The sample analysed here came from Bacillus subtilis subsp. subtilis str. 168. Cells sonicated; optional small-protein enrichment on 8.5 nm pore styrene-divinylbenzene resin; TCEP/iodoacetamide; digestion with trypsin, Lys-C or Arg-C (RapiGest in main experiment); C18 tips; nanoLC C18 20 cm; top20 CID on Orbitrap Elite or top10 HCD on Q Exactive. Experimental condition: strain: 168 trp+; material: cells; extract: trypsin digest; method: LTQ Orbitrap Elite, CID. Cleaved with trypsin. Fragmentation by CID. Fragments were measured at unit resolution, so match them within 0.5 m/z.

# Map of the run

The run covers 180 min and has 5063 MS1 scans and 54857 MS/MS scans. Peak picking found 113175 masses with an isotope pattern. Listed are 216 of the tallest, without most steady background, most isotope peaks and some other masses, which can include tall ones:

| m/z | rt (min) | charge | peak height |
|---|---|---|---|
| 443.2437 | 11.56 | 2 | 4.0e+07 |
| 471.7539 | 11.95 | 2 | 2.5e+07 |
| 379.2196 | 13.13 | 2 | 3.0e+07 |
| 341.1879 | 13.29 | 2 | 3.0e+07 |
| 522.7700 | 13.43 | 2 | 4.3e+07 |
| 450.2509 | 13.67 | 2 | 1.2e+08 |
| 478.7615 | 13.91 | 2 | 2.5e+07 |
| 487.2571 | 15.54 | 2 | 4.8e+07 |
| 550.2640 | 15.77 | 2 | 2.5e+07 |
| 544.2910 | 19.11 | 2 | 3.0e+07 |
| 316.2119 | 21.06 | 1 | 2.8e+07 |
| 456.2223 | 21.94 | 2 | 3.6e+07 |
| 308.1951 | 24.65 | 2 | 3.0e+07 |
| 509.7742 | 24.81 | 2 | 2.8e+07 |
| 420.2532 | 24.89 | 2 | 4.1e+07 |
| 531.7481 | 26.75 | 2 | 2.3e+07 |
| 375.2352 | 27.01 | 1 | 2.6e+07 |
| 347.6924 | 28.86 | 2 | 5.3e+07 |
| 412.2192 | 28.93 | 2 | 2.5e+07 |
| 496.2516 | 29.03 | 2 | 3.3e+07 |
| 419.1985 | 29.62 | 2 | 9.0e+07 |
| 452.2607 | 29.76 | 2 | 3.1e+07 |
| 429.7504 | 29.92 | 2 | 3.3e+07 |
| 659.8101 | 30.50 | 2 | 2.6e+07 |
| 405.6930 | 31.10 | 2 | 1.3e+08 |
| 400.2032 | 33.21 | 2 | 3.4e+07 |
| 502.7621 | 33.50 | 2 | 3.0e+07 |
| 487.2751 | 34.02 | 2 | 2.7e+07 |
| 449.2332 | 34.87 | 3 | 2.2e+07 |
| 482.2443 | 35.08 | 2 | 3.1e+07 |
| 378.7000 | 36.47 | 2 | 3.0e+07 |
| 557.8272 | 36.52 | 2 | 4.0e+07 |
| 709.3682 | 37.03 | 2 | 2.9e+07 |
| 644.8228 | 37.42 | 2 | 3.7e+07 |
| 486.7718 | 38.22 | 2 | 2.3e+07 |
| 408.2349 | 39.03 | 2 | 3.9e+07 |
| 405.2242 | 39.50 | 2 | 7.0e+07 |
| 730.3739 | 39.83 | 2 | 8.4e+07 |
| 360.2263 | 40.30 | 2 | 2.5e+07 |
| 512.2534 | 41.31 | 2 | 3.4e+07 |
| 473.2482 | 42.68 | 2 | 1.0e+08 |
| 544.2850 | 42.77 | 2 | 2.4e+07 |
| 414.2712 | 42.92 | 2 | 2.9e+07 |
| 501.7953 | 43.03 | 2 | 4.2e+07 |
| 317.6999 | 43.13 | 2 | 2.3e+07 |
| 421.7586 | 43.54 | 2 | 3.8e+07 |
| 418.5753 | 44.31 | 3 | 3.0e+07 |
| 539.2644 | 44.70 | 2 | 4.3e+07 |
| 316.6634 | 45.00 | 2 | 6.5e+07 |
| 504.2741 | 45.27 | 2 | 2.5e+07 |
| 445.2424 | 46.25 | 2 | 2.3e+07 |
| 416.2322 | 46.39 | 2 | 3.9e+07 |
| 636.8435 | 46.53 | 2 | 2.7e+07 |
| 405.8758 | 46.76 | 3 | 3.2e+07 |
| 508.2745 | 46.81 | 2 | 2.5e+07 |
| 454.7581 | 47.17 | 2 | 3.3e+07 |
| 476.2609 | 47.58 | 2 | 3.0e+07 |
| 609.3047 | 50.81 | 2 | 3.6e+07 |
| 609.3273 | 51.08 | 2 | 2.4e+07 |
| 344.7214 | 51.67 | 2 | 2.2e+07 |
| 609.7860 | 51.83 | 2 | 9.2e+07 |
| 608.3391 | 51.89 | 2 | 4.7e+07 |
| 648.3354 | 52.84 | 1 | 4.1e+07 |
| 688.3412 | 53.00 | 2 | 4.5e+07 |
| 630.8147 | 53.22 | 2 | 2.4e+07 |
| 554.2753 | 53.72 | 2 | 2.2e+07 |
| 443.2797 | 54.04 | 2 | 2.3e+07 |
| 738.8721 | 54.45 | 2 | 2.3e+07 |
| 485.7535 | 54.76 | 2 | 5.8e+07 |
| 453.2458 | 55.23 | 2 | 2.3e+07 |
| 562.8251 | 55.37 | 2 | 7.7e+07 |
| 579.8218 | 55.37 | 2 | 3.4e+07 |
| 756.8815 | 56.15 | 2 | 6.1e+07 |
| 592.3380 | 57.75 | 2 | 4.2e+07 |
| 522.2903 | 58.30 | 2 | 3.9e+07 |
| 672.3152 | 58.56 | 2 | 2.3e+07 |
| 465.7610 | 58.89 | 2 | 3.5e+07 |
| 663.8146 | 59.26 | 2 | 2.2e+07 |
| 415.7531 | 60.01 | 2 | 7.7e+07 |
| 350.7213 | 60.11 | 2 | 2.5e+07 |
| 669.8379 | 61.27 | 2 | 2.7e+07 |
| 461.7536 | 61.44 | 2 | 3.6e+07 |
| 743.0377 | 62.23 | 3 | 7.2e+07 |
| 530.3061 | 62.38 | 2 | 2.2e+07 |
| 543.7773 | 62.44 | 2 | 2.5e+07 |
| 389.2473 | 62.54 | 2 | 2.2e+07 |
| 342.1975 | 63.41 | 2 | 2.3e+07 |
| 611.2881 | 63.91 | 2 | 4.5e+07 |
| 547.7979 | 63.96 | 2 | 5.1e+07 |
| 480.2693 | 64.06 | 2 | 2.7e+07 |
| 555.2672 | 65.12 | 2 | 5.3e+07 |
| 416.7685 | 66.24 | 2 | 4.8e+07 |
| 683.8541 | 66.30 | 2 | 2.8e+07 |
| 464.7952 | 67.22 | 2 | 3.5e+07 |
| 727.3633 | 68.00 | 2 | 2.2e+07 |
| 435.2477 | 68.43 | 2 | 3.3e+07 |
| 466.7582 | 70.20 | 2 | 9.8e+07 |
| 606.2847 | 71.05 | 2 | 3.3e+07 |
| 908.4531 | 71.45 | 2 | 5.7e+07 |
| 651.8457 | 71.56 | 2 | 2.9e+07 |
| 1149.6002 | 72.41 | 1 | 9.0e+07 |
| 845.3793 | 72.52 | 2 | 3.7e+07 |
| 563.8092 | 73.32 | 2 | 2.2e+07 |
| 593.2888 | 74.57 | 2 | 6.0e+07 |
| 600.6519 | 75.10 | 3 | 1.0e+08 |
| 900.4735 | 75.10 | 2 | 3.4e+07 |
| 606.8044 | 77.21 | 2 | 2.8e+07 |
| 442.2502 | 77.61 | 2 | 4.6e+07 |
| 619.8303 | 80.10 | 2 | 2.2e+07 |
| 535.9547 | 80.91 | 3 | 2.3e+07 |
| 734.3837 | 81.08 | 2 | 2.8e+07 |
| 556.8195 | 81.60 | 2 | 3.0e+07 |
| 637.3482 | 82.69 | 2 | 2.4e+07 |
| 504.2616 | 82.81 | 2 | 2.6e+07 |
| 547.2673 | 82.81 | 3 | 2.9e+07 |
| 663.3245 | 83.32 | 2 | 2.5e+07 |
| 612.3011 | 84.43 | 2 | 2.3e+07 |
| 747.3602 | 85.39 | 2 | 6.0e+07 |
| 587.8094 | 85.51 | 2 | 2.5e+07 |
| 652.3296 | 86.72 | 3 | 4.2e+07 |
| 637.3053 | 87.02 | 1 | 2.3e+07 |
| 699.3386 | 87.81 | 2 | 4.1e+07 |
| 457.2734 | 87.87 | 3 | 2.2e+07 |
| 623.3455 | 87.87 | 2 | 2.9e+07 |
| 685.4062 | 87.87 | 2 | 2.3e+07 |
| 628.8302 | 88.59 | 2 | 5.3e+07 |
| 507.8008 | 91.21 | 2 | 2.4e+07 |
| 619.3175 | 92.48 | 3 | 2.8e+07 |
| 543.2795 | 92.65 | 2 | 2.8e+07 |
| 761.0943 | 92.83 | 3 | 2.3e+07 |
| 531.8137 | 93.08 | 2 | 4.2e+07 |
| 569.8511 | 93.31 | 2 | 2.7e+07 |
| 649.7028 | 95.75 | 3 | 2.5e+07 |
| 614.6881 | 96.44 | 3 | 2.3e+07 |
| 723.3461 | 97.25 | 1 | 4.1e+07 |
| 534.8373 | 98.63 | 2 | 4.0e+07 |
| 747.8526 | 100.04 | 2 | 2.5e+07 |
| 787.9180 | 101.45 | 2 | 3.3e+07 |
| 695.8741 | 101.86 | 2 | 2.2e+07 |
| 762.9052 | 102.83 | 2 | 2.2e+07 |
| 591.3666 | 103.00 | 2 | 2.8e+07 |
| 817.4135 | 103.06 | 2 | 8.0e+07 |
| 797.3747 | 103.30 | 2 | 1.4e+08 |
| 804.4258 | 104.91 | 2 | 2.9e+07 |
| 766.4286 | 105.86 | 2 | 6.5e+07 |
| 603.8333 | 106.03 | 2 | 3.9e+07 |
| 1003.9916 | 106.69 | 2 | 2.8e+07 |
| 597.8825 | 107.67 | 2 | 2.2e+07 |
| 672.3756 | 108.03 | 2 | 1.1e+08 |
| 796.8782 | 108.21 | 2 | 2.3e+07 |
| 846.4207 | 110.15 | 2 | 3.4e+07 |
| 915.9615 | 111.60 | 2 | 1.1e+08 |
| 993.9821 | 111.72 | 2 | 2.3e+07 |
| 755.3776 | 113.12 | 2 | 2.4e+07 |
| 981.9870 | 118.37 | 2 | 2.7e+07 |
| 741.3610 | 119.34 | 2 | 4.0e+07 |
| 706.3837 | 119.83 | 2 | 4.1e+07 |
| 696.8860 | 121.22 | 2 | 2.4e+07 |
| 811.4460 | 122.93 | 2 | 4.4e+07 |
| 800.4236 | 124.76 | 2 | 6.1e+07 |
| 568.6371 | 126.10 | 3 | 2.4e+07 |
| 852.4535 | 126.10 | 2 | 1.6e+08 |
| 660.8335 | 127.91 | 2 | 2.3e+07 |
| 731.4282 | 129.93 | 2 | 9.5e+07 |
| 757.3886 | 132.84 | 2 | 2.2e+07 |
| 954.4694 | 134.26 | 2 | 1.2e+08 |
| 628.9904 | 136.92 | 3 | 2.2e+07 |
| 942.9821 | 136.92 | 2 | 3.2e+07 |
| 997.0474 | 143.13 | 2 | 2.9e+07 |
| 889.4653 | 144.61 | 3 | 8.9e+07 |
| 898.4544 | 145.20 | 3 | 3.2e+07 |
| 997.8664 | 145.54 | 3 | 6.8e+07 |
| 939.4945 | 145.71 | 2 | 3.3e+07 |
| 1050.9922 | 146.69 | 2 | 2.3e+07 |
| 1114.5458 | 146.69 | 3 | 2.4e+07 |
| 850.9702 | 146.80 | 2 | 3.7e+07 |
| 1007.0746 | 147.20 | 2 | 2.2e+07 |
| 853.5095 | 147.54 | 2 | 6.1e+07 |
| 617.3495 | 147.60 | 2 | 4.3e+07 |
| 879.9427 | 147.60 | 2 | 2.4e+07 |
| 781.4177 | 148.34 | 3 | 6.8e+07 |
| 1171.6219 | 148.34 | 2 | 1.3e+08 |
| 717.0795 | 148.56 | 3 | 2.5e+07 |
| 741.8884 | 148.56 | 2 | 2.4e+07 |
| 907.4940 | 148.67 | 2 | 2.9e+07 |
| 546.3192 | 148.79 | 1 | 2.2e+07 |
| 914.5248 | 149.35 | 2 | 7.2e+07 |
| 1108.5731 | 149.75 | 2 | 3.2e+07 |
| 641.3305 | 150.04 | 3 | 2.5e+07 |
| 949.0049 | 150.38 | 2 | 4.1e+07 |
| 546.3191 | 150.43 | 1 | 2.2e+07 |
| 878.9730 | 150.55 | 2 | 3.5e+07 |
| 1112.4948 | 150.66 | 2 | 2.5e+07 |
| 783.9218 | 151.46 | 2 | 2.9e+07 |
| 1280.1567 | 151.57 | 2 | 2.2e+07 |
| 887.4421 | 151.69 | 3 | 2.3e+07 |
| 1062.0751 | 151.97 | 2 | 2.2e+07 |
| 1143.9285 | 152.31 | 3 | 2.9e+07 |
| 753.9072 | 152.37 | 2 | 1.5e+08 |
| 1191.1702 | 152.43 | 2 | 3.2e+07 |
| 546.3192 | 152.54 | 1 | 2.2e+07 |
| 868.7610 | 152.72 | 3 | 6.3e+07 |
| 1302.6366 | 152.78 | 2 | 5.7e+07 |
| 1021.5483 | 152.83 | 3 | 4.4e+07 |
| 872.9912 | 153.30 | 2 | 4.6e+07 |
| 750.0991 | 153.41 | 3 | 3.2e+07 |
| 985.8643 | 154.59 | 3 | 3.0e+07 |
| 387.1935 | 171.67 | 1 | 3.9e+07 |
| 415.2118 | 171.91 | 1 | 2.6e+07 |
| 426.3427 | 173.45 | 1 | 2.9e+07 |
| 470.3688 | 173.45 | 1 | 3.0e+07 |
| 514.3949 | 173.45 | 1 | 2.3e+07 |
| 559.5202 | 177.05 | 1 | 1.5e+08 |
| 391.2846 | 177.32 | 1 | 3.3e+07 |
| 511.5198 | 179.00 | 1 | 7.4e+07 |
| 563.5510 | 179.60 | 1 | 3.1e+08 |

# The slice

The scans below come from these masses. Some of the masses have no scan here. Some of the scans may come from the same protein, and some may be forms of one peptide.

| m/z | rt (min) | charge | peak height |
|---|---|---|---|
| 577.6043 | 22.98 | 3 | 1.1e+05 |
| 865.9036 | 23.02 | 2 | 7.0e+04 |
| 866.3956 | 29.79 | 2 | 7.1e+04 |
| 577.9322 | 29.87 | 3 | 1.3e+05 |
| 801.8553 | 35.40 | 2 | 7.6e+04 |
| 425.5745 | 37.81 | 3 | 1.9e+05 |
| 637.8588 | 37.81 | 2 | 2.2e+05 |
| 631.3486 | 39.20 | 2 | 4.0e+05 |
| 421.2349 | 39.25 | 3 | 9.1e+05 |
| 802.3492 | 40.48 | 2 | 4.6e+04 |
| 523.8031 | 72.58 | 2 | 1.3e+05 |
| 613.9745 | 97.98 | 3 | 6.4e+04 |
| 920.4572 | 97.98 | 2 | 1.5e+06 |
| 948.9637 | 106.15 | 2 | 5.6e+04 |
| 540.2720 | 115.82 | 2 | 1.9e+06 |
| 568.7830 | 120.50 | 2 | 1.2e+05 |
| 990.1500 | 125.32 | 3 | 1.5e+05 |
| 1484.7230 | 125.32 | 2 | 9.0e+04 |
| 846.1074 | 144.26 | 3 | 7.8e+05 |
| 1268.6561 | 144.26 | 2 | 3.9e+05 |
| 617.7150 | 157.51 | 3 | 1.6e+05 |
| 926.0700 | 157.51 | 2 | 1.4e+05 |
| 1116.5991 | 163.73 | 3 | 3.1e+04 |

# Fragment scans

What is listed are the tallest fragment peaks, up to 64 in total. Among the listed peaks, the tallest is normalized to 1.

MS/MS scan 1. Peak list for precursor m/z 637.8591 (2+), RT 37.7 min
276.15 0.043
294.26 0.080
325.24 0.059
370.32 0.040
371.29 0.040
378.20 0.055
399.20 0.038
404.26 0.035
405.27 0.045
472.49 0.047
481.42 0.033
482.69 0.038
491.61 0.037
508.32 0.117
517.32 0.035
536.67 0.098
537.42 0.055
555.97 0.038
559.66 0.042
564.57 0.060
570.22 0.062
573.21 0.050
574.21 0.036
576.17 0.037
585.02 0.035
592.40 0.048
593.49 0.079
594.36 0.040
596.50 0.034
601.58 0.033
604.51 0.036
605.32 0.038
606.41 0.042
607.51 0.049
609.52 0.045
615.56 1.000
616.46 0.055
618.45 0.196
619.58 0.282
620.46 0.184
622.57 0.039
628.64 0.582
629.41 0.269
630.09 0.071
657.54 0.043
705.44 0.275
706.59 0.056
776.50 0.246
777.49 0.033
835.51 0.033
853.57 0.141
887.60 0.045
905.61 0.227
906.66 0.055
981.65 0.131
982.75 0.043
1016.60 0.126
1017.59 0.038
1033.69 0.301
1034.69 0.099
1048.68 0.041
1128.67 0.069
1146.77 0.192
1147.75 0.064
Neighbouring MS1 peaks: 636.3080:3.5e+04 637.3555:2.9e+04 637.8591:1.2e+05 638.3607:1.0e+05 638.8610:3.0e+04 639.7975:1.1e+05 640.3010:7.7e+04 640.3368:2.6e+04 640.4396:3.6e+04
Peak labels: 294.26 y2 +FK, 618.45 y5 +PVQ, 705.44 y6 +S, 776.50 y7 +A, 905.61 y8 +E, 1033.69 y9 +Q, 517.32 y9^2+, 1146.77 y10 +I, 370.32 b3 +KIQ, 657.54 b6 +EAS, 853.57 b8 +PV, 981.65 b9 +Q, 405.27 y3-17, 887.60 y8-18, 1016.60 y9-17, 508.32 y9-18^2+, 481.42 b4-18, 835.51 b8-18, 628.64 prec-18^2+, 706.59 y6 isotope, 777.49 y7 isotope, 906.66 y8 isotope, 982.75 b9 isotope, 1017.59 y9-17 isotope, 1034.69 y9 isotope, 1147.75 y10 isotope
Best hit: KIQEASPVQFK
Est. probability: 0.99

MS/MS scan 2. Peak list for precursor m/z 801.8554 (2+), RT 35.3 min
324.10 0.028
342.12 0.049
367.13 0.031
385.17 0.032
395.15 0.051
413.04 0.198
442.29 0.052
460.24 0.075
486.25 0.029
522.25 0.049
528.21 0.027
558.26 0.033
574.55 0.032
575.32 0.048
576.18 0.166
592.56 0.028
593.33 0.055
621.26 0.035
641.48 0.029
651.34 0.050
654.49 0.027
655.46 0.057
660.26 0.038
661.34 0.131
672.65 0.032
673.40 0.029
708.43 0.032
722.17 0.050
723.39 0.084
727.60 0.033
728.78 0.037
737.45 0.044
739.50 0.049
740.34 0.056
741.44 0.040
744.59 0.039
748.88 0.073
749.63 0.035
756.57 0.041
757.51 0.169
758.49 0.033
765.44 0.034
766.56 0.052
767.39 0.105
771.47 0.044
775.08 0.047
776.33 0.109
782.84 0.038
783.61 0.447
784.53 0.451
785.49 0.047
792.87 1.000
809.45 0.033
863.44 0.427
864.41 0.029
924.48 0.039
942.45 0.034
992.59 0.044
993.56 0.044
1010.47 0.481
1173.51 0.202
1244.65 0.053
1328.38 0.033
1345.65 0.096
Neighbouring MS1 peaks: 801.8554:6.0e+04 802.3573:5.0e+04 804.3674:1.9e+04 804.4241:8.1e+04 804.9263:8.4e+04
Peak labels: 460.24 y4, 661.34 y6 +SN, 776.33 y7 +D, 863.44 y8 +S, 1010.47 y9 +F, 1173.51 y10 +Y, 1244.65 y11 +A, 1345.65 y12 +T, 593.33 b5, 740.34 b6 +F, 942.45 b8 +SD, 385.17 y3-18, 442.29 y4-18, 342.12 b3-17, 413.04 b4-17, 575.32 b5-18, 576.18 b5-17, 723.39 b6-17, 809.45 b7-18, 924.48 b8-18, 792.87 prec-18^2+, 864.41 y8 isotope
Best hit: QETAYFSDSNGQQK
Est. probability: 0.99

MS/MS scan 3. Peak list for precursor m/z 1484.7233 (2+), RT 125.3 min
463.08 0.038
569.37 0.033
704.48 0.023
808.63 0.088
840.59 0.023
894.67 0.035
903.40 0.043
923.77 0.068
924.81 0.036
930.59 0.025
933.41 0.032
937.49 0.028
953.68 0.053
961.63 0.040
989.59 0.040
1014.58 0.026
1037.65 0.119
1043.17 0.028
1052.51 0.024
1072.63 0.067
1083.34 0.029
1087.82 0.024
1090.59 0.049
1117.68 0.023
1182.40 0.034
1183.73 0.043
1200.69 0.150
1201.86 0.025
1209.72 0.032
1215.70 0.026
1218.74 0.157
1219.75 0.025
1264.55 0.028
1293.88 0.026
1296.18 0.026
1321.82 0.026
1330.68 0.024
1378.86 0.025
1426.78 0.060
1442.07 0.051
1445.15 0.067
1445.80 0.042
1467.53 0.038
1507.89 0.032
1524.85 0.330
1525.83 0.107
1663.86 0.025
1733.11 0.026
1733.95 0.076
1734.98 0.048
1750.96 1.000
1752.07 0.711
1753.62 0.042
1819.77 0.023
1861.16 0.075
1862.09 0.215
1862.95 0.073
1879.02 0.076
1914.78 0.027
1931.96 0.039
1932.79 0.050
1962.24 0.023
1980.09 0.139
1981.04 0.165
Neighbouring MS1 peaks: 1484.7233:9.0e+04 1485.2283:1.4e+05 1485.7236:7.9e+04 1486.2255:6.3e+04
Peak labels: 1037.65 y9, 1524.85 y13, 1750.96 y15 +PE, 1879.02 y16 +Q, 1980.09 y17 +T, 1293.88 y22^2+, 989.59 b9, 1090.59 b10 +T, 1218.74 b11 +Q, 1931.96 b17, 1507.89 y13-17, 1733.95 y15-17, 1861.16 y16-18, 1862.09 y16-17, 808.63 b8-18, 1072.63 b10-18, 1200.69 b11-18, 1426.78 b13-18, 961.63 a9, 1201.86 b11-18 isotope, 1219.75 b11 isotope, 1525.83 y13 isotope, 1734.98 y15-17 isotope, 1752.07 y15 isotope, 1862.95 y16-17 isotope, 1932.79 b17 isotope, 1981.04 y17 isotope
Best hit: GPIDGSWIYTQPEPYNINGETVQVYK
Est. probability: 0.90

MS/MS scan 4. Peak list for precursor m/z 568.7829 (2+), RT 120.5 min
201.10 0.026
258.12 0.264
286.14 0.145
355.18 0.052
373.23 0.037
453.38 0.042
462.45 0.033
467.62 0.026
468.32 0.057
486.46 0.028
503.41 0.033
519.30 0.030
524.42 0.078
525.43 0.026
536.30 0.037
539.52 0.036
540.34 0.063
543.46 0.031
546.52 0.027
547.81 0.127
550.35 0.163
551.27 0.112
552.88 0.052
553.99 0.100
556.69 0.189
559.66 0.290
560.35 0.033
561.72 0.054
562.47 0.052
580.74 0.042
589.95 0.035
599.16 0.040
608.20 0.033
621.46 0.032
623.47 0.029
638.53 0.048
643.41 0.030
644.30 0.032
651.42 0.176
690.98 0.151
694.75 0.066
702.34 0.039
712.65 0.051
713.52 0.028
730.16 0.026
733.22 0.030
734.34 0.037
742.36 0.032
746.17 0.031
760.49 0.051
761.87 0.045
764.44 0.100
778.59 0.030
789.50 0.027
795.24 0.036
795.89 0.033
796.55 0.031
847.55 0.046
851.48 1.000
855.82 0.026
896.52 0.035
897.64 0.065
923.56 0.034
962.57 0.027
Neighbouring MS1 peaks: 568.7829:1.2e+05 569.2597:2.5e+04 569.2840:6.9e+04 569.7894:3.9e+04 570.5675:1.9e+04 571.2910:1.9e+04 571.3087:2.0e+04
Peak labels: 536.30 y4, 651.42 y5 +D, 764.44 y6 +L, 851.48 y7 +S, 286.14 b2 +(+57.02)-DI, 373.23 b3 +S, 962.57 b8, 519.30 y4-17, 355.18 b3-18, 468.32 b4-18, 258.12 a2, 559.66 prec-18^2+
Best hit: (+57.02)-DISLDDFVR
Est. probability: 0.60
Could also be: D(+57.02)ISLDDFVR (0.10)

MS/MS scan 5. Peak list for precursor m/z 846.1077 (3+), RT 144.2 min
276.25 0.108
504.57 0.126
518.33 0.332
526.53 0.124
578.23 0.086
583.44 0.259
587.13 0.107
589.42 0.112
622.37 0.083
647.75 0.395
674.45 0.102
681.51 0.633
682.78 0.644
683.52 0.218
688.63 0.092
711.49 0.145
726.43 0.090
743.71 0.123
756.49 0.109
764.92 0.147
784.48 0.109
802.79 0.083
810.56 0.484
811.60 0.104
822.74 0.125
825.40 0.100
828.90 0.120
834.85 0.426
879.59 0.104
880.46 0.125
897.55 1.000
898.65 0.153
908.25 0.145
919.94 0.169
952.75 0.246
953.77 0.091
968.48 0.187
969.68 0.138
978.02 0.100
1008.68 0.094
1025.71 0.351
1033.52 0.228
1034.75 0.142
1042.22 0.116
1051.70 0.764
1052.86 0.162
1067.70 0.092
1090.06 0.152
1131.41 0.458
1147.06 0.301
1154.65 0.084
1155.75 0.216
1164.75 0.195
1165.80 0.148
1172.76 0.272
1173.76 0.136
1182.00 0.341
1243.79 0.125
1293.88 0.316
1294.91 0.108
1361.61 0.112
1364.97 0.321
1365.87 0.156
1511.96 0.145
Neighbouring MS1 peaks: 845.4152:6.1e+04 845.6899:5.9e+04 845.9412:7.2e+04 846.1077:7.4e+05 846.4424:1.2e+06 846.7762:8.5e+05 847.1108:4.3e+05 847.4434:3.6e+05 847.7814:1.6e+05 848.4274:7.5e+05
Peak labels: 276.25 y2 +TR, 518.33 y4 +NQ, 681.51 y5 +Y, 810.56 y6 +E, 897.55 y7 +S, 1025.71 y8 +Q, 1172.76 y9 +F, 587.13 y9^2+, 1243.79 y10 +A, 622.37 y10^2+, 743.71 y12^2+ +LE, 1042.22 y17^2+, 583.44 b5, 711.49 b6 +Q, 952.75 b8 +QL, 1051.70 b9 +V, 1164.75 b10 +L, 1293.88 b11 +E, 647.75 b11^2+, 1364.97 b12 +A, 682.78 b12^2+, 1511.96 b13 +F, 756.49 b13^2+, 1131.41 b19^2+, 1182.00 b20^2+ +T, 879.59 y7-18, 880.46 y7-17, 1008.68 y8-17, 1154.65 y9-18, 1155.75 y19^2+ or y9-17, 811.60 y6 isotope, 898.65 y7 isotope, 953.77 b8 isotope, 1052.86 b9 isotope, 1165.80 b10 isotope, 1173.76 y9 isotope, 1294.91 b11 isotope, 1365.87 b12 isotope
Best hit: ILNLEQQLVLEAFQSEYNQTR
Est. probability: 0.99

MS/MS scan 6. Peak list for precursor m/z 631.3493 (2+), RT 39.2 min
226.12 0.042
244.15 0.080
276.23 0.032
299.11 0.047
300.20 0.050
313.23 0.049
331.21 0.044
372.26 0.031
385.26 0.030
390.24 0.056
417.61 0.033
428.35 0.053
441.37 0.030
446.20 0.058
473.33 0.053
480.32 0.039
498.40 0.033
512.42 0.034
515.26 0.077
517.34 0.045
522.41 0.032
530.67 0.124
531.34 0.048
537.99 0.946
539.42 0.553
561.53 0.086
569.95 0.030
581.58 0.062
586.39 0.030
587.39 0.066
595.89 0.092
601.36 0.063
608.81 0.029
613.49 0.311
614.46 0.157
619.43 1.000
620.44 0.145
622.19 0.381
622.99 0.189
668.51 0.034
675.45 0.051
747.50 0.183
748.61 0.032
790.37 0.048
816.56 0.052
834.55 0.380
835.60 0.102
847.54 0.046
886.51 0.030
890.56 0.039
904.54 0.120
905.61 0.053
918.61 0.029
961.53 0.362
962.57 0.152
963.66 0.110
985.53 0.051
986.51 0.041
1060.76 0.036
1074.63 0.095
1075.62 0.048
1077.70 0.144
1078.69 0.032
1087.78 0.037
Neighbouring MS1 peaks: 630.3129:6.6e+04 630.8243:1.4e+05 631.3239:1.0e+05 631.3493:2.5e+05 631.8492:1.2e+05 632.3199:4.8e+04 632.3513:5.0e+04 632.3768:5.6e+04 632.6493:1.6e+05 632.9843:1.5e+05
Peak labels: 522.41 y4, 619.43 y5 +P, 747.50 y6 +K, 834.55 y7 +S, 1077.70 y9 +NE, 539.42 y9^2+, 595.89 y10^2+ +I, 428.35 b4, 515.26 b5 +S, 1087.78 b10, 601.36 y5-18, 816.56 y7-18, 622.19 prec-18^2+, 620.44 y5 isotope, 748.61 y6 isotope, 835.60 y7 isotope, 1078.69 y9 isotope
Best hit: AINESKPSFIR
Est. probability: 0.99

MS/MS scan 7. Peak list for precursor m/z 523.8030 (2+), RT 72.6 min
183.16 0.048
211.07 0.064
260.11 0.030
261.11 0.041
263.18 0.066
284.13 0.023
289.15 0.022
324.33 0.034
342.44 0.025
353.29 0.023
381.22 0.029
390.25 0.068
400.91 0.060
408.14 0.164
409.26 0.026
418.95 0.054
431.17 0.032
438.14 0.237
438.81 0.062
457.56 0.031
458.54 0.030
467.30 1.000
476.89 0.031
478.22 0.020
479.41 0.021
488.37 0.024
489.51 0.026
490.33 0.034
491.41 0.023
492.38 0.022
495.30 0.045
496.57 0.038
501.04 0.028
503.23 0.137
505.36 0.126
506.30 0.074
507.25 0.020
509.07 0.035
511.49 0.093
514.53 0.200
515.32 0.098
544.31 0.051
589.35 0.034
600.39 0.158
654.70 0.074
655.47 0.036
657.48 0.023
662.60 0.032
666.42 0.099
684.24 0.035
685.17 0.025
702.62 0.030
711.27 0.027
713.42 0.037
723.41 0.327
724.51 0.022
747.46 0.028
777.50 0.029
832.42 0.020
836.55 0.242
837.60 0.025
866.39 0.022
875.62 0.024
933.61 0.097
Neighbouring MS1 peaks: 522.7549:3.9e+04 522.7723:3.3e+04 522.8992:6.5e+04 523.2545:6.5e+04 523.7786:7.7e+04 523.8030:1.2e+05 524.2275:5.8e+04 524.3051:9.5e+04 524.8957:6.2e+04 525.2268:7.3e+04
Peak labels: 289.15 y2 +NR, 390.25 y3 +T, 503.23 y4 +L, 666.42 y5 +Y, 723.41 y6 +G, 836.55 y7 +L, 933.61 y8 +P, 467.30 y8^2+, 324.33 b3 +IPL, 381.22 b4 +G, 544.31 b5 +Y, 657.48 b6 +L, 183.16 a2, 724.51 y6 isotope, 837.60 y7 isotope
Best hit: IPLGYLTNR
Est. probability: 0.99

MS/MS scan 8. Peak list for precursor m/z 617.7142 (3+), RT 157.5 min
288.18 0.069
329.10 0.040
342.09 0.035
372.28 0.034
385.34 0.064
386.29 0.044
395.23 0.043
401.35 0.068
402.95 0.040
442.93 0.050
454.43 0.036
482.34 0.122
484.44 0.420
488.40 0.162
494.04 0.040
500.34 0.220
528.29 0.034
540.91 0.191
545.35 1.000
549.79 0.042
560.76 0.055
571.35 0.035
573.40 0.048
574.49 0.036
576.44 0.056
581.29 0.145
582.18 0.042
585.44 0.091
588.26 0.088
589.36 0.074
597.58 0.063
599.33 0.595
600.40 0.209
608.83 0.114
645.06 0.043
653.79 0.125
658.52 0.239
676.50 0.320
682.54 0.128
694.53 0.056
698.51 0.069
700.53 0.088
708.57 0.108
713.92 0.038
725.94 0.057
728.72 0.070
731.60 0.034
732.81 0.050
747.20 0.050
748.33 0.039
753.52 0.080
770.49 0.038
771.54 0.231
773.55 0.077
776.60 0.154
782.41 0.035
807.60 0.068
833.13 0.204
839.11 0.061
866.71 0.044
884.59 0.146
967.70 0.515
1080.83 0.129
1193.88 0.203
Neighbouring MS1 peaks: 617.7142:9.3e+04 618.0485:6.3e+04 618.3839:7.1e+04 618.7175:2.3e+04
Peak labels: 288.18 y2 +LR, 401.35 y3 +L, 488.40 y4 +S, 545.35 y5 +G, 658.52 y6 +L, 967.70 y9 +PVI, 484.44 y9^2+, 1080.83 y10 +I, 576.44 y11^2+ +A, 676.50 y13^2+ +VT, 776.60 y15^2+ +SL, 833.13 y16^2+ +I, 500.34 b5, 599.33 b6 +V, 700.53 b7 +T, 884.59 b9 +AI, 442.93 b9^2+, 1193.88 b12 +PVI, 597.58 b12^2+, 653.79 b13^2+ +L, 839.11 b17^2+, 645.06 b13-18^2+, 773.55 b16-18^2+, 482.34 b5-18 or b10-18^2+, 540.91 y10^2+ or b11^2+, 682.54 b14^2+ or b7-18, 753.52 b8-18 or y7-18, 771.54 y7 or b8, 600.40 b6 isotope
Best hit: GEISLVTAIPVILGSLLR
Est. probability: 0.99

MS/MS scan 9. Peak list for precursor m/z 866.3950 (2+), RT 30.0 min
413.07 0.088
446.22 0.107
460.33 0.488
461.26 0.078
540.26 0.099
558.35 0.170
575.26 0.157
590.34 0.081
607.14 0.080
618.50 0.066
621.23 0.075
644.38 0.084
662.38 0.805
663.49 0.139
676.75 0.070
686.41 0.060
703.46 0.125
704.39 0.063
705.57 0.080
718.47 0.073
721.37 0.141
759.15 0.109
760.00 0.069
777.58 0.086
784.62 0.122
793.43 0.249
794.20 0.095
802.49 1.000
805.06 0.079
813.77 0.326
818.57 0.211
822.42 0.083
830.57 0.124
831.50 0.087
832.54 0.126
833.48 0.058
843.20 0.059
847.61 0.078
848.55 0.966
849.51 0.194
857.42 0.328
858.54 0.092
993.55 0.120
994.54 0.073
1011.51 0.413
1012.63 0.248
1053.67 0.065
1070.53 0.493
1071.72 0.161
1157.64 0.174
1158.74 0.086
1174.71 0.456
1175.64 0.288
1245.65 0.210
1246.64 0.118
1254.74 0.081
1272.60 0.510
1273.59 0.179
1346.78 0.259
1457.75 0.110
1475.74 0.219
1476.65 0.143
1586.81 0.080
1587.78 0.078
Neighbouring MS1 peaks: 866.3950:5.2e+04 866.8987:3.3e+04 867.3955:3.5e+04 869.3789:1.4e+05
Peak labels: 460.33 y4, 575.26 y5 +N(+0.98), 662.38 y6 +S, 1011.51 y9 +FSD, 1174.71 y10 +Y, 1245.65 y11 +A, 1346.78 y12 +T, 1475.74 y13 +E, 802.49 y14^2+ +Q, 558.35 b5, 721.37 b6 +Y, 1070.53 b9 +FSD, 1157.64 b10 +S, 1272.60 b11 +N(+0.98), 1457.75 b13 +GQ, 644.38 y6-18, 993.55 y9-18, 1586.81 y14-17, 540.26 b5-18, 703.46 b6-18, 793.43 b14^2+ or y14-18^2+, 857.42 prec-18^2+, 461.26 y4 isotope, 663.49 y6 isotope, 1012.63 y9 isotope, 1071.72 b9 isotope, 1158.74 b10 isotope, 1175.64 y10 isotope, 1246.64 y11 isotope, 1273.59 b11 isotope, 1476.65 y13 isotope, 1587.78 y14-17 isotope
Best hit: KQETAYFSDSN(+0.98)GQQK
Est. probability: 0.98

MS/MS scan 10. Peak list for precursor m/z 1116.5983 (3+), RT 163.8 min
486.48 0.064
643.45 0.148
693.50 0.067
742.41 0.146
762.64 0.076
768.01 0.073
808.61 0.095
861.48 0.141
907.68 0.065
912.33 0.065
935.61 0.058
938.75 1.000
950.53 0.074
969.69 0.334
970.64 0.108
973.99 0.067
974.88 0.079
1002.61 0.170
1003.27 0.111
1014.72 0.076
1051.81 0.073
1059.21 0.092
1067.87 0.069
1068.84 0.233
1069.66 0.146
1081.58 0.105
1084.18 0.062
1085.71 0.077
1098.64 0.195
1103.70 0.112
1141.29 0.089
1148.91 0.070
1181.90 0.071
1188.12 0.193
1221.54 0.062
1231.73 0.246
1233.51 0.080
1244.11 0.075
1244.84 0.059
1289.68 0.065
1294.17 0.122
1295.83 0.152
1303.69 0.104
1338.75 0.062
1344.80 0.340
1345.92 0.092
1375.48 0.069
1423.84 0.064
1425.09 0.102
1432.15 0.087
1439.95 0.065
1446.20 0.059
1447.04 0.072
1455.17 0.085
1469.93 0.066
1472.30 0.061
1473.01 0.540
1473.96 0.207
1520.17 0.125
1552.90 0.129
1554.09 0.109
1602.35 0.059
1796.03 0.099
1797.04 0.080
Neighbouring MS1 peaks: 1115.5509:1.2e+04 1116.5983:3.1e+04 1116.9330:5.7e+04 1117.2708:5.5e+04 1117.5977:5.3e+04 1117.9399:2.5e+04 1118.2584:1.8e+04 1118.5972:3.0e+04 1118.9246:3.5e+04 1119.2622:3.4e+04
Peak labels: 643.45 y5, 742.41 y6 +V, 969.69 y8 +NI, 1068.84 y9 +V, 1295.83 y11 +NI, 1552.90 y13 +QE, 938.75 y16^2+ +PLI, 1002.61 y17^2+ +Q, 1059.21 y18^2+ +L, 1188.12 y20^2+ +EQ, 1294.17 y22^2+ +VL, 1375.48 y23^2+ +Y, 1432.15 y24^2+ +L, 486.48 b5, 861.48 b8 +LYV, 1103.70 b10 +LE, 1231.73 b11 +Q, 1344.80 b12 +L, 1473.01 b13 +Q, 1796.03 b16 +PLI, 1084.18 b19^2+ +QEN, 1303.69 b23^2+, 1520.17 b27^2+, 1085.71 b10-18, 970.64 y8 isotope, 1069.66 y9 isotope, 1345.92 b12 isotope, 1473.96 b13 isotope, 1554.09 y13 isotope, 1797.04 b16 isotope
Best hit: LGDAELYVLEQLQPLIQENIVNIVDAFYK
Est. probability: 0.99

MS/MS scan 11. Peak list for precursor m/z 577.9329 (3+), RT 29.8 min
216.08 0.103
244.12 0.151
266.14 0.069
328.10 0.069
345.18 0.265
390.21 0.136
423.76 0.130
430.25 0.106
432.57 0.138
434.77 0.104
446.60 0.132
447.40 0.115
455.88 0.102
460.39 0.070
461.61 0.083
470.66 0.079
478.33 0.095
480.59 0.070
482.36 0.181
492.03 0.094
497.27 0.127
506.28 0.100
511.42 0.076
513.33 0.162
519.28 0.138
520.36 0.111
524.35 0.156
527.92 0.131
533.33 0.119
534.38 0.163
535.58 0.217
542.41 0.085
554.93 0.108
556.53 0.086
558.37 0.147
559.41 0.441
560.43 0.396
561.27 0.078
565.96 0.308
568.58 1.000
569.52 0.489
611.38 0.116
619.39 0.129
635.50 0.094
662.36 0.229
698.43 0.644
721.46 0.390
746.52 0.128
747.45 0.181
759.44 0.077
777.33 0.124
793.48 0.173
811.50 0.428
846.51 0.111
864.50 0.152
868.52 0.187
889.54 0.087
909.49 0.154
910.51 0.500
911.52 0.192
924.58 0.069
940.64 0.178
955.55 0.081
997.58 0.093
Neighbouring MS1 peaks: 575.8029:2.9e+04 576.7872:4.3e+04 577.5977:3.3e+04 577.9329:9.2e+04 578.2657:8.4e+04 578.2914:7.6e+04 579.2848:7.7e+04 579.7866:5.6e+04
Same neutral mass as scan 9, at another charge and at about the same time. Recurring here: that scan's b5, b6, y4 and y6.
Peak labels: 460.39 y4, 662.36 y6 +SN(+0.98), 777.33 y7 +D, 864.50 y8 +S, 506.28 y9^2+ +F, 558.37 b5, 721.46 b6 +Y, 868.52 b7 +F, 434.77 b7^2+, 955.55 b8 +S, 478.33 b8^2+, 759.44 y7-18, 793.48 b14^2+ or y14-18^2+
Best hit: KQETAYFSDSN(+0.98)GQQK
Est. probability: 0.90

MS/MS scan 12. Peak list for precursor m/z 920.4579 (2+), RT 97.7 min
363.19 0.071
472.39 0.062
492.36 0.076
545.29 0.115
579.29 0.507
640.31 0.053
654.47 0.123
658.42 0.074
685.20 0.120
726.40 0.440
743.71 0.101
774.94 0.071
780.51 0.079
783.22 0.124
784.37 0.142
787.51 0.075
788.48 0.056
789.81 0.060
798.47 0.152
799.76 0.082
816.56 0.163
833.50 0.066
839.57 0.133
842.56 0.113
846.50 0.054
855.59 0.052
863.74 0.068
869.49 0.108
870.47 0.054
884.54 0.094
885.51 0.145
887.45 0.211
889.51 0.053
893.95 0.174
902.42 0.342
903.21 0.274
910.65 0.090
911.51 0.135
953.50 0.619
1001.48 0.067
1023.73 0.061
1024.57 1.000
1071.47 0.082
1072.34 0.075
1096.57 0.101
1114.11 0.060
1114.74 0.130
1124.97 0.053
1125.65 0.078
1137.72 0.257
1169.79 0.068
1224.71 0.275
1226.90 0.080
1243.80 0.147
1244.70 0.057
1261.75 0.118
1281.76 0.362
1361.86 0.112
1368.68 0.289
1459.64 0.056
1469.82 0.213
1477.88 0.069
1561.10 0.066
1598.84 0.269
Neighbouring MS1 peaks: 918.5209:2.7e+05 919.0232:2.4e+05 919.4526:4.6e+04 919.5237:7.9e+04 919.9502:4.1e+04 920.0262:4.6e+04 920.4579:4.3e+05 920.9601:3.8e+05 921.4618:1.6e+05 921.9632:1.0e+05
Peak labels: 363.19 y3 +TSR, 492.36 y4 +E, 579.29 y5 +S, 726.40 y6 +F, 839.57 y7 +L, 953.50 y8 +N, 1024.57 y9 +A, 1137.72 y10 +I, 1224.71 y11 +S, 1281.76 y12 +G, 1368.68 y13 +S, 685.20 y13^2+, 1469.82 y14 +T, 1598.84 y15 +E, 472.39 b4, 816.56 b8, 887.45 b9 +A, 1001.48 b10 +N, 1114.74 b11 +L, 1261.75 b12 +F, 1477.88 b14 +SE, 798.47 b8-18, 869.49 b9-18, 1096.57 b11-18, 1243.80 b12-18, 1459.64 b14-18, 911.51 prec-18^2+
Best hit: IQETSGSIANLFSETSR
Est. probability: 0.99

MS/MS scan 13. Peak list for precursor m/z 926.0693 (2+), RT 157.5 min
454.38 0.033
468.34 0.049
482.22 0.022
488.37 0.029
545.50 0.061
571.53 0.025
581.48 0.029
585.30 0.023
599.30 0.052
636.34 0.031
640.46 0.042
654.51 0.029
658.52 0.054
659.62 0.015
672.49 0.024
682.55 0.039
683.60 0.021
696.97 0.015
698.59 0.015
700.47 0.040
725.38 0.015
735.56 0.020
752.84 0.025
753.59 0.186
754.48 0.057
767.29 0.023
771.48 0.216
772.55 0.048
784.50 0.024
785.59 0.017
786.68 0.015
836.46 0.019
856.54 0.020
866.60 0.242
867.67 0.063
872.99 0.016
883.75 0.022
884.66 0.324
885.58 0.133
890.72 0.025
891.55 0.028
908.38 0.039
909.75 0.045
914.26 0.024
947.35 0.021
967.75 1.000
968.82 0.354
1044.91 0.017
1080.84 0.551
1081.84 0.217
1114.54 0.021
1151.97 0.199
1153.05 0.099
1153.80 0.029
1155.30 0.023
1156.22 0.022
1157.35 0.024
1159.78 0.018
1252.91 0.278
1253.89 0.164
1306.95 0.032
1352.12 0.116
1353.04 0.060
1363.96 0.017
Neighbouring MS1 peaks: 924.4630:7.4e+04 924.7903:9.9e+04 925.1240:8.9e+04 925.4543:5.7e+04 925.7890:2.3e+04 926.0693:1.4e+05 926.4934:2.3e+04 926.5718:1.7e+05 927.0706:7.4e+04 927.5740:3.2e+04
Same neutral mass as scan 8, at another charge and at about the same time. Shared peaks include that scan's b7, b9, y4, y5, y6, y9 and y10.
Peak labels: 488.37 y4, 545.50 y5 +G, 658.52 y6 +L, 967.75 y9 +PVI, 1080.84 y10 +I, 1151.97 y11 +A, 1252.91 y12 +T, 1352.12 y13 +V, 700.47 b7, 884.66 b9 +AI, 1306.95 b13, 1363.96 b14 +G, 640.46 y6-18, 581.48 b6-18, 682.55 b7-18, 866.60 b9-18, 571.53 a6, 672.49 a7, 753.59 y7-18 or b8-18, 771.48 b8 or y7, 659.62 y6 isotope, 683.60 b7-18 isotope, 867.67 b9-18 isotope, 885.58 b9 isotope, 968.82 y9 isotope, 1081.84 y10 isotope, 1153.05 y11 isotope, 1253.89 y12 isotope, 1353.04 y13 isotope
Best hit: GEISLVTAIPVILGSLLR
Est. probability: 0.99

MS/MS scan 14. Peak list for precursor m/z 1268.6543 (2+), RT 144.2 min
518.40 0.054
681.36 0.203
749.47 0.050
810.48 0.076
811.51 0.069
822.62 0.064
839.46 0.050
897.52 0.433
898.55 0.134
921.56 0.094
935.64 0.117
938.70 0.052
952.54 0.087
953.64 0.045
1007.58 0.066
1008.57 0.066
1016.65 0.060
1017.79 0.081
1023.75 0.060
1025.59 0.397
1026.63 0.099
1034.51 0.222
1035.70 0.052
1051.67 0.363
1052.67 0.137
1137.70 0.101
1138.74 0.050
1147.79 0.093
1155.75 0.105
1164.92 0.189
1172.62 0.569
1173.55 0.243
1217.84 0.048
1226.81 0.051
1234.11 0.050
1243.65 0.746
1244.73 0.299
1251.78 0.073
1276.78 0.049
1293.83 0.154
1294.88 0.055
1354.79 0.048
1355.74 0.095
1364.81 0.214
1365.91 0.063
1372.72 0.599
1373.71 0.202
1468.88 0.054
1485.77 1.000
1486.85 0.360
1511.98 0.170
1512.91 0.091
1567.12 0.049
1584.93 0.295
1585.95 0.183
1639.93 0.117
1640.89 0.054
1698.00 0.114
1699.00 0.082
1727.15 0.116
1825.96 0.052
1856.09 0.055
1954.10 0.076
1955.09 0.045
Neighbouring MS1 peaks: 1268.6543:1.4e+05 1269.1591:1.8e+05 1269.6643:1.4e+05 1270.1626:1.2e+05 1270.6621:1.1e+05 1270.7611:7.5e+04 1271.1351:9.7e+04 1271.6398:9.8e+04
The same neutral mass as scan 5, at another charge and at about the same time. The peaks in common include that scan's b13, y4, y5, y6, y7, y8, y9 and y10.
Peak labels: 518.40 y4, 681.36 y5 +Y, 810.48 y6 +E, 897.52 y7 +S, 1025.59 y8 +Q, 1172.62 y9 +F, 1243.65 y10 +A, 1372.72 y11 +E, 1485.77 y12 +L, 1584.93 y13 +V, 1698.00 y14 +L, 1825.96 y15 +Q, 1954.10 y16 +Q, 1155.75 y19^2+ +NLE, 839.46 b7, 952.54 b8 +L, 1051.67 b9 +V, 1164.92 b10 +L, 1293.83 b11 +E, 1364.81 b12 +A, 1511.98 b13 +F, 1639.93 b14 +Q, 1727.15 b15 +S, 1856.09 b16 +E, 1007.58 y8-18, 1354.79 y11-18, 1355.74 y11-17, 1468.88 y12-17, 822.62 b7-17, 935.64 b8-17, 1147.79 b10-17, 1276.78 b11-17, 1023.75 a9, 898.55 y7 isotope, 953.64 b8 isotope, 1026.63 y8 isotope, 1052.67 b9 isotope, 1173.55 y9 isotope, 1244.73 y10 isotope, 1294.88 b11 isotope, 1365.91 b12 isotope, 1373.71 y11 isotope, 1486.85 y12 isotope, 1512.91 b13 isotope, 1585.95 y13 isotope, 1640.89 b14 isotope, 1699.00 y14 isotope, 1955.09 y16 isotope
Best hit: ILNLEQQLVLEAFQSEYNQTR
Est. probability: 0.99

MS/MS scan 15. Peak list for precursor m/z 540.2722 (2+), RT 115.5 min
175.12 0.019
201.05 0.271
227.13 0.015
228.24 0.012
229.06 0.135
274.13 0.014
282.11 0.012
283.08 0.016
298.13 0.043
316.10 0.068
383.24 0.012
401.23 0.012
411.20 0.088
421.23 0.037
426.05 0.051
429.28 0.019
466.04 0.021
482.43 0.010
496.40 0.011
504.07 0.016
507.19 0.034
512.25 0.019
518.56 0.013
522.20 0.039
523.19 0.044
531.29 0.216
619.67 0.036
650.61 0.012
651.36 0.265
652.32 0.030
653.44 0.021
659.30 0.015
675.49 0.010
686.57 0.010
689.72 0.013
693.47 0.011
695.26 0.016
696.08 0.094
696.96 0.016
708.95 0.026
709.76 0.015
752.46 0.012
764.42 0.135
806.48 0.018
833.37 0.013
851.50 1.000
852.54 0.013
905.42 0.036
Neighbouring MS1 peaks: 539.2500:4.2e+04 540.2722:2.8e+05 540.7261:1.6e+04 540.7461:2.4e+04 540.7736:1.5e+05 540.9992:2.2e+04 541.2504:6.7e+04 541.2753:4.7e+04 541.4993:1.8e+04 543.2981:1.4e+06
Peak labels: 421.23 y3 +FVR, 651.36 y5 +DD, 764.42 y6 +L, 851.50 y7 +S, 229.06 b2 +DI, 316.10 b3 +S, 905.42 b8, 298.13 b3-18, 411.20 b4-18, 201.05 a2, 531.29 prec-18^2+, 652.32 y5 isotope, 852.54 y7 isotope
Best hit: DISLDDFVR
Est. probability: 0.99

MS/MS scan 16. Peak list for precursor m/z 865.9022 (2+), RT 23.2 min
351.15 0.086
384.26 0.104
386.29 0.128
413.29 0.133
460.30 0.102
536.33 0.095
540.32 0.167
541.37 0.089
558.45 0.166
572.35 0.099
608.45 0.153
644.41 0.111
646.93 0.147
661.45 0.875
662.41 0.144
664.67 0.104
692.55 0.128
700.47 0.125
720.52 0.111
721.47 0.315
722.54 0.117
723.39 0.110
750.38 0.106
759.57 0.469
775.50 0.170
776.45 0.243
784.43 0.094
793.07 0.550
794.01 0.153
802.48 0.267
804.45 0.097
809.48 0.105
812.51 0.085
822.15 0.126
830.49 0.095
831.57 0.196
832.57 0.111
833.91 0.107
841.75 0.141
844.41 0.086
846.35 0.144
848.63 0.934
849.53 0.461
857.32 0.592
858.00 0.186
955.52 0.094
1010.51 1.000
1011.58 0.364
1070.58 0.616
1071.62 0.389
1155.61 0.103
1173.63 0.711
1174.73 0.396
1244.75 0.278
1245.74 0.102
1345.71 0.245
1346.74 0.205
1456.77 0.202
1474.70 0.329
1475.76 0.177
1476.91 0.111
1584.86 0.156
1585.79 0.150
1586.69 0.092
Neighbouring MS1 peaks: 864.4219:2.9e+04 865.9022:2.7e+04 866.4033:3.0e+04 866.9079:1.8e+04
Against scan 9, the neutral mass is about 0.99 Da lighter. The peaks in common include scan 9's b5, b6, b9 and y4.
Peak labels: 460.30 y4, 661.45 y6 +SN, 776.45 y7 +D, 1010.51 y9 +FS, 1173.63 y10 +Y, 1244.75 y11 +A, 1345.71 y12 +T, 1474.70 y13 +E, 386.29 b3 +KQE, 558.45 b5 +TA, 721.47 b6 +Y, 955.52 b8 +FS, 1070.58 b9 +D, 1456.77 b13, 1584.86 b14 +Q, 644.41 y6-17, 1155.61 y10-18, 540.32 b5-18, 793.07 b14^2+ or y14-18^2+, 857.32 prec-18^2+, 662.41 y6 isotope, 722.54 b6 isotope, 1011.58 y9 isotope, 1071.62 b9 isotope, 1174.73 y10 isotope, 1245.74 y11 isotope, 1346.74 y12 isotope, 1475.76 y13 isotope
Best hit: KQETAYFSDSNGQQK
Est. probability: 0.99

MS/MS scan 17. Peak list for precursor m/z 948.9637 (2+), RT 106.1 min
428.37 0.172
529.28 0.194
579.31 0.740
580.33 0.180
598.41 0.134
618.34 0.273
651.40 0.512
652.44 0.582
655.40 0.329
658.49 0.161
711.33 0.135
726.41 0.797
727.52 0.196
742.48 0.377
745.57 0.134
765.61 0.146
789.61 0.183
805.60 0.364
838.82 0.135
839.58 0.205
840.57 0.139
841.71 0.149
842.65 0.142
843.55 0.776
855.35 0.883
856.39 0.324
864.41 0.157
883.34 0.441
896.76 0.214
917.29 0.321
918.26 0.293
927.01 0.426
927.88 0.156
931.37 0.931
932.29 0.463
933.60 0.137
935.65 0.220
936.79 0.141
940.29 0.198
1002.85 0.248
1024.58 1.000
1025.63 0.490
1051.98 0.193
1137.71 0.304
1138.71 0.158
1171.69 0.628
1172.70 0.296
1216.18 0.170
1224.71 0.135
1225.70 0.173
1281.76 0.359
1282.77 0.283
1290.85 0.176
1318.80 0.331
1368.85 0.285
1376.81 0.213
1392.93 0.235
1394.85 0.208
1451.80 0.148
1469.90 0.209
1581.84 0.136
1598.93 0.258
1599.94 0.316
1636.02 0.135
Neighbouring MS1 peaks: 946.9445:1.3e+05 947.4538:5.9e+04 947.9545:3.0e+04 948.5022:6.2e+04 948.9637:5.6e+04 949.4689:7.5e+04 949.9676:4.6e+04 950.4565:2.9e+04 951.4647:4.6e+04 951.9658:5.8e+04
Against scan 12, this peptide measures about 57.01 Da heavier. Recurring here: scan 12's y7, y9, y10, y11, y12, y13, y14 and y15. Moved by the same mass: that scan's b4 to 529.28, b11 to 1171.69, b12 to 1318.80.
Peak labels: 579.31 y5, 726.41 y6 +F, 839.58 y7 +L, 1024.58 y9 +AN, 1137.71 y10 +I, 1224.71 y11 +S, 1281.76 y12 +G, 1368.85 y13 +S, 1469.90 y14 +T, 1598.93 y15 +E, 428.37 b3 +(+57.02)-IQE, 529.28 b4 +T, 1171.69 b11, 1318.80 b12 +F, 1636.02 b15 +SET, 935.65 y8-18, 1451.80 y14-18, 1581.84 y15-17, 598.41 b5-18, 655.40 b6-18, 742.48 b7-18, 940.29 prec-18^2+, 580.33 y5 isotope, 727.52 y6 isotope, 840.57 y7 isotope, 936.79 y8-18 isotope, 1025.63 y9 isotope, 1138.71 y10 isotope, 1172.70 b11 isotope, 1282.77 y12 isotope, 1599.94 y15 isotope
Best hit: (+57.02)-IQETSGSIANLFSETSR
Est. probability: 0.90

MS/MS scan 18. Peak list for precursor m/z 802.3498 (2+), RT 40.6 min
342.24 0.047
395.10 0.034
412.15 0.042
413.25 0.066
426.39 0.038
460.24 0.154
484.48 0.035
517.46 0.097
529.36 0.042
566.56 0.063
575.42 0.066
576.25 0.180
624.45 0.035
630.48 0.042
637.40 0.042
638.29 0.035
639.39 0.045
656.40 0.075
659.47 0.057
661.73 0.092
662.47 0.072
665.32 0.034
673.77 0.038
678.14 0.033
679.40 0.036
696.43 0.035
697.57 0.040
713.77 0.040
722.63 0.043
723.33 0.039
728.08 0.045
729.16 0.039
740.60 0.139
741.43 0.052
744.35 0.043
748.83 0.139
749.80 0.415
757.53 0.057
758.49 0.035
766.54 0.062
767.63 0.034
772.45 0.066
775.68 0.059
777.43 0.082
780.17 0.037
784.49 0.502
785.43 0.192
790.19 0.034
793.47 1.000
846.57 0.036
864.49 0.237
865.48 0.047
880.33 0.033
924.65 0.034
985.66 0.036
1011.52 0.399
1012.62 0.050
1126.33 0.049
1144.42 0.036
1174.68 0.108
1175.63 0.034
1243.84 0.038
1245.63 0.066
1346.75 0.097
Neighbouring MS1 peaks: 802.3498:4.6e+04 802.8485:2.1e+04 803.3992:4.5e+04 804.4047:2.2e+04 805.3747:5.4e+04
Compared with scan 9, this peptide measures about 128.09 Da lighter. Shared peaks include that scan's y4, y6, y9, y10, y11 and y12.
Peak labels: 460.24 y4, 662.47 y6 +SN(+0.98), 777.43 y7 +D, 864.49 y8 +S, 1011.52 y9 +F, 1174.68 y10 +Y, 1245.63 y11 +A, 1346.75 y12 +T, 740.60 b6, 846.57 y8-18, 342.24 b3-17, 413.25 b4-17, 576.25 b5-17, 723.33 b6-17, 793.47 prec-18^2+, 741.43 b6 isotope, 865.48 y8 isotope, 1175.63 y10 isotope
Best hit: QETAYFSDSN(+0.98)GQQK
Est. probability: 0.98

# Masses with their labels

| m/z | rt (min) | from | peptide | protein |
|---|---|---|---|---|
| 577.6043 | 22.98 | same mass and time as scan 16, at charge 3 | KQETAYFSDSNGQQK | hemAT |
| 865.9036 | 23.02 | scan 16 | KQETAYFSDSNGQQK | hemAT |
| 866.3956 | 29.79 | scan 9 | KQETAYFSDSN(+0.98)GQQK | hemAT |
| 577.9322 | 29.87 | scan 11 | KQETAYFSDSN(+0.98)GQQK | hemAT |
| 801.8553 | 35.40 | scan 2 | QETAYFSDSNGQQK | hemAT |
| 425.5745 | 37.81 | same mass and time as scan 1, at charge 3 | KIQEASPVQFK | ypwA |
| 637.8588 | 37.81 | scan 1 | KIQEASPVQFK | ypwA |
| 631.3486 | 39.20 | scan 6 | AINESKPSFIR | ypwA |
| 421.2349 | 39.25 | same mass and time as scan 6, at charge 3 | AINESKPSFIR | ypwA |
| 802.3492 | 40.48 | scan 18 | QETAYFSDSN(+0.98)GQQK | hemAT |
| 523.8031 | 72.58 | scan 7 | IPLGYLTNR | narK |
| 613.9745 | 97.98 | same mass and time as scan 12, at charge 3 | IQETSGSIANLFSETSR | hemAT |
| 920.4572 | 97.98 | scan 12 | IQETSGSIANLFSETSR | hemAT |
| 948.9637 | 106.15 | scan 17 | (+57.02)-IQETSGSIANLFSETSR | hemAT |
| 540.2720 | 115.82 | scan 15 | DISLDDFVR | ypwA |
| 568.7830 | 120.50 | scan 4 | (+57.02)-DISLDDFVR (uncertain) | ypwA, if the peptide is right |
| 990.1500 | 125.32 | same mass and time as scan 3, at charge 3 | GPIDGSWIYTQPEPYNINGETVQVYK | ytzB |
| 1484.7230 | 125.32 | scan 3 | GPIDGSWIYTQPEPYNINGETVQVYK | ytzB |
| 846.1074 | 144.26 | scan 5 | ILNLEQQLVLEAFQSEYNQTR | hemAT |
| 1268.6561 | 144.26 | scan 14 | ILNLEQQLVLEAFQSEYNQTR | hemAT |
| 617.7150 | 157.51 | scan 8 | GEISLVTAIPVILGSLLR | narK |
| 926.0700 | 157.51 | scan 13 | GEISLVTAIPVILGSLLR | narK |
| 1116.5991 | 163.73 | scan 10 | LGDAELYVLEQLQPLIQENIVNIVDAFYK | hemAT |

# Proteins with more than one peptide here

- Scans 1, 6 and 15: 3 peptides of Carboxypeptidase 1 (ypwA, P50848). These scans cover residues 318-348 of its 501 residues. Scan 4 may belong here too.
- Scans 2, 5, 9, 10, 11, 12, 14, 16, 17 and 18: 5 peptides of Heme-based aerotactic transducer HemAT (hemAT, O07621). These scans cover residues 8-22, 43-71, 168-188 and 202-218 of its 432 residues.
- Scans 7, 8 and 13: 2 peptides of Nitrite extrusion protein (narK, P46907). These scans cover residues 42-68 of its 395 residues.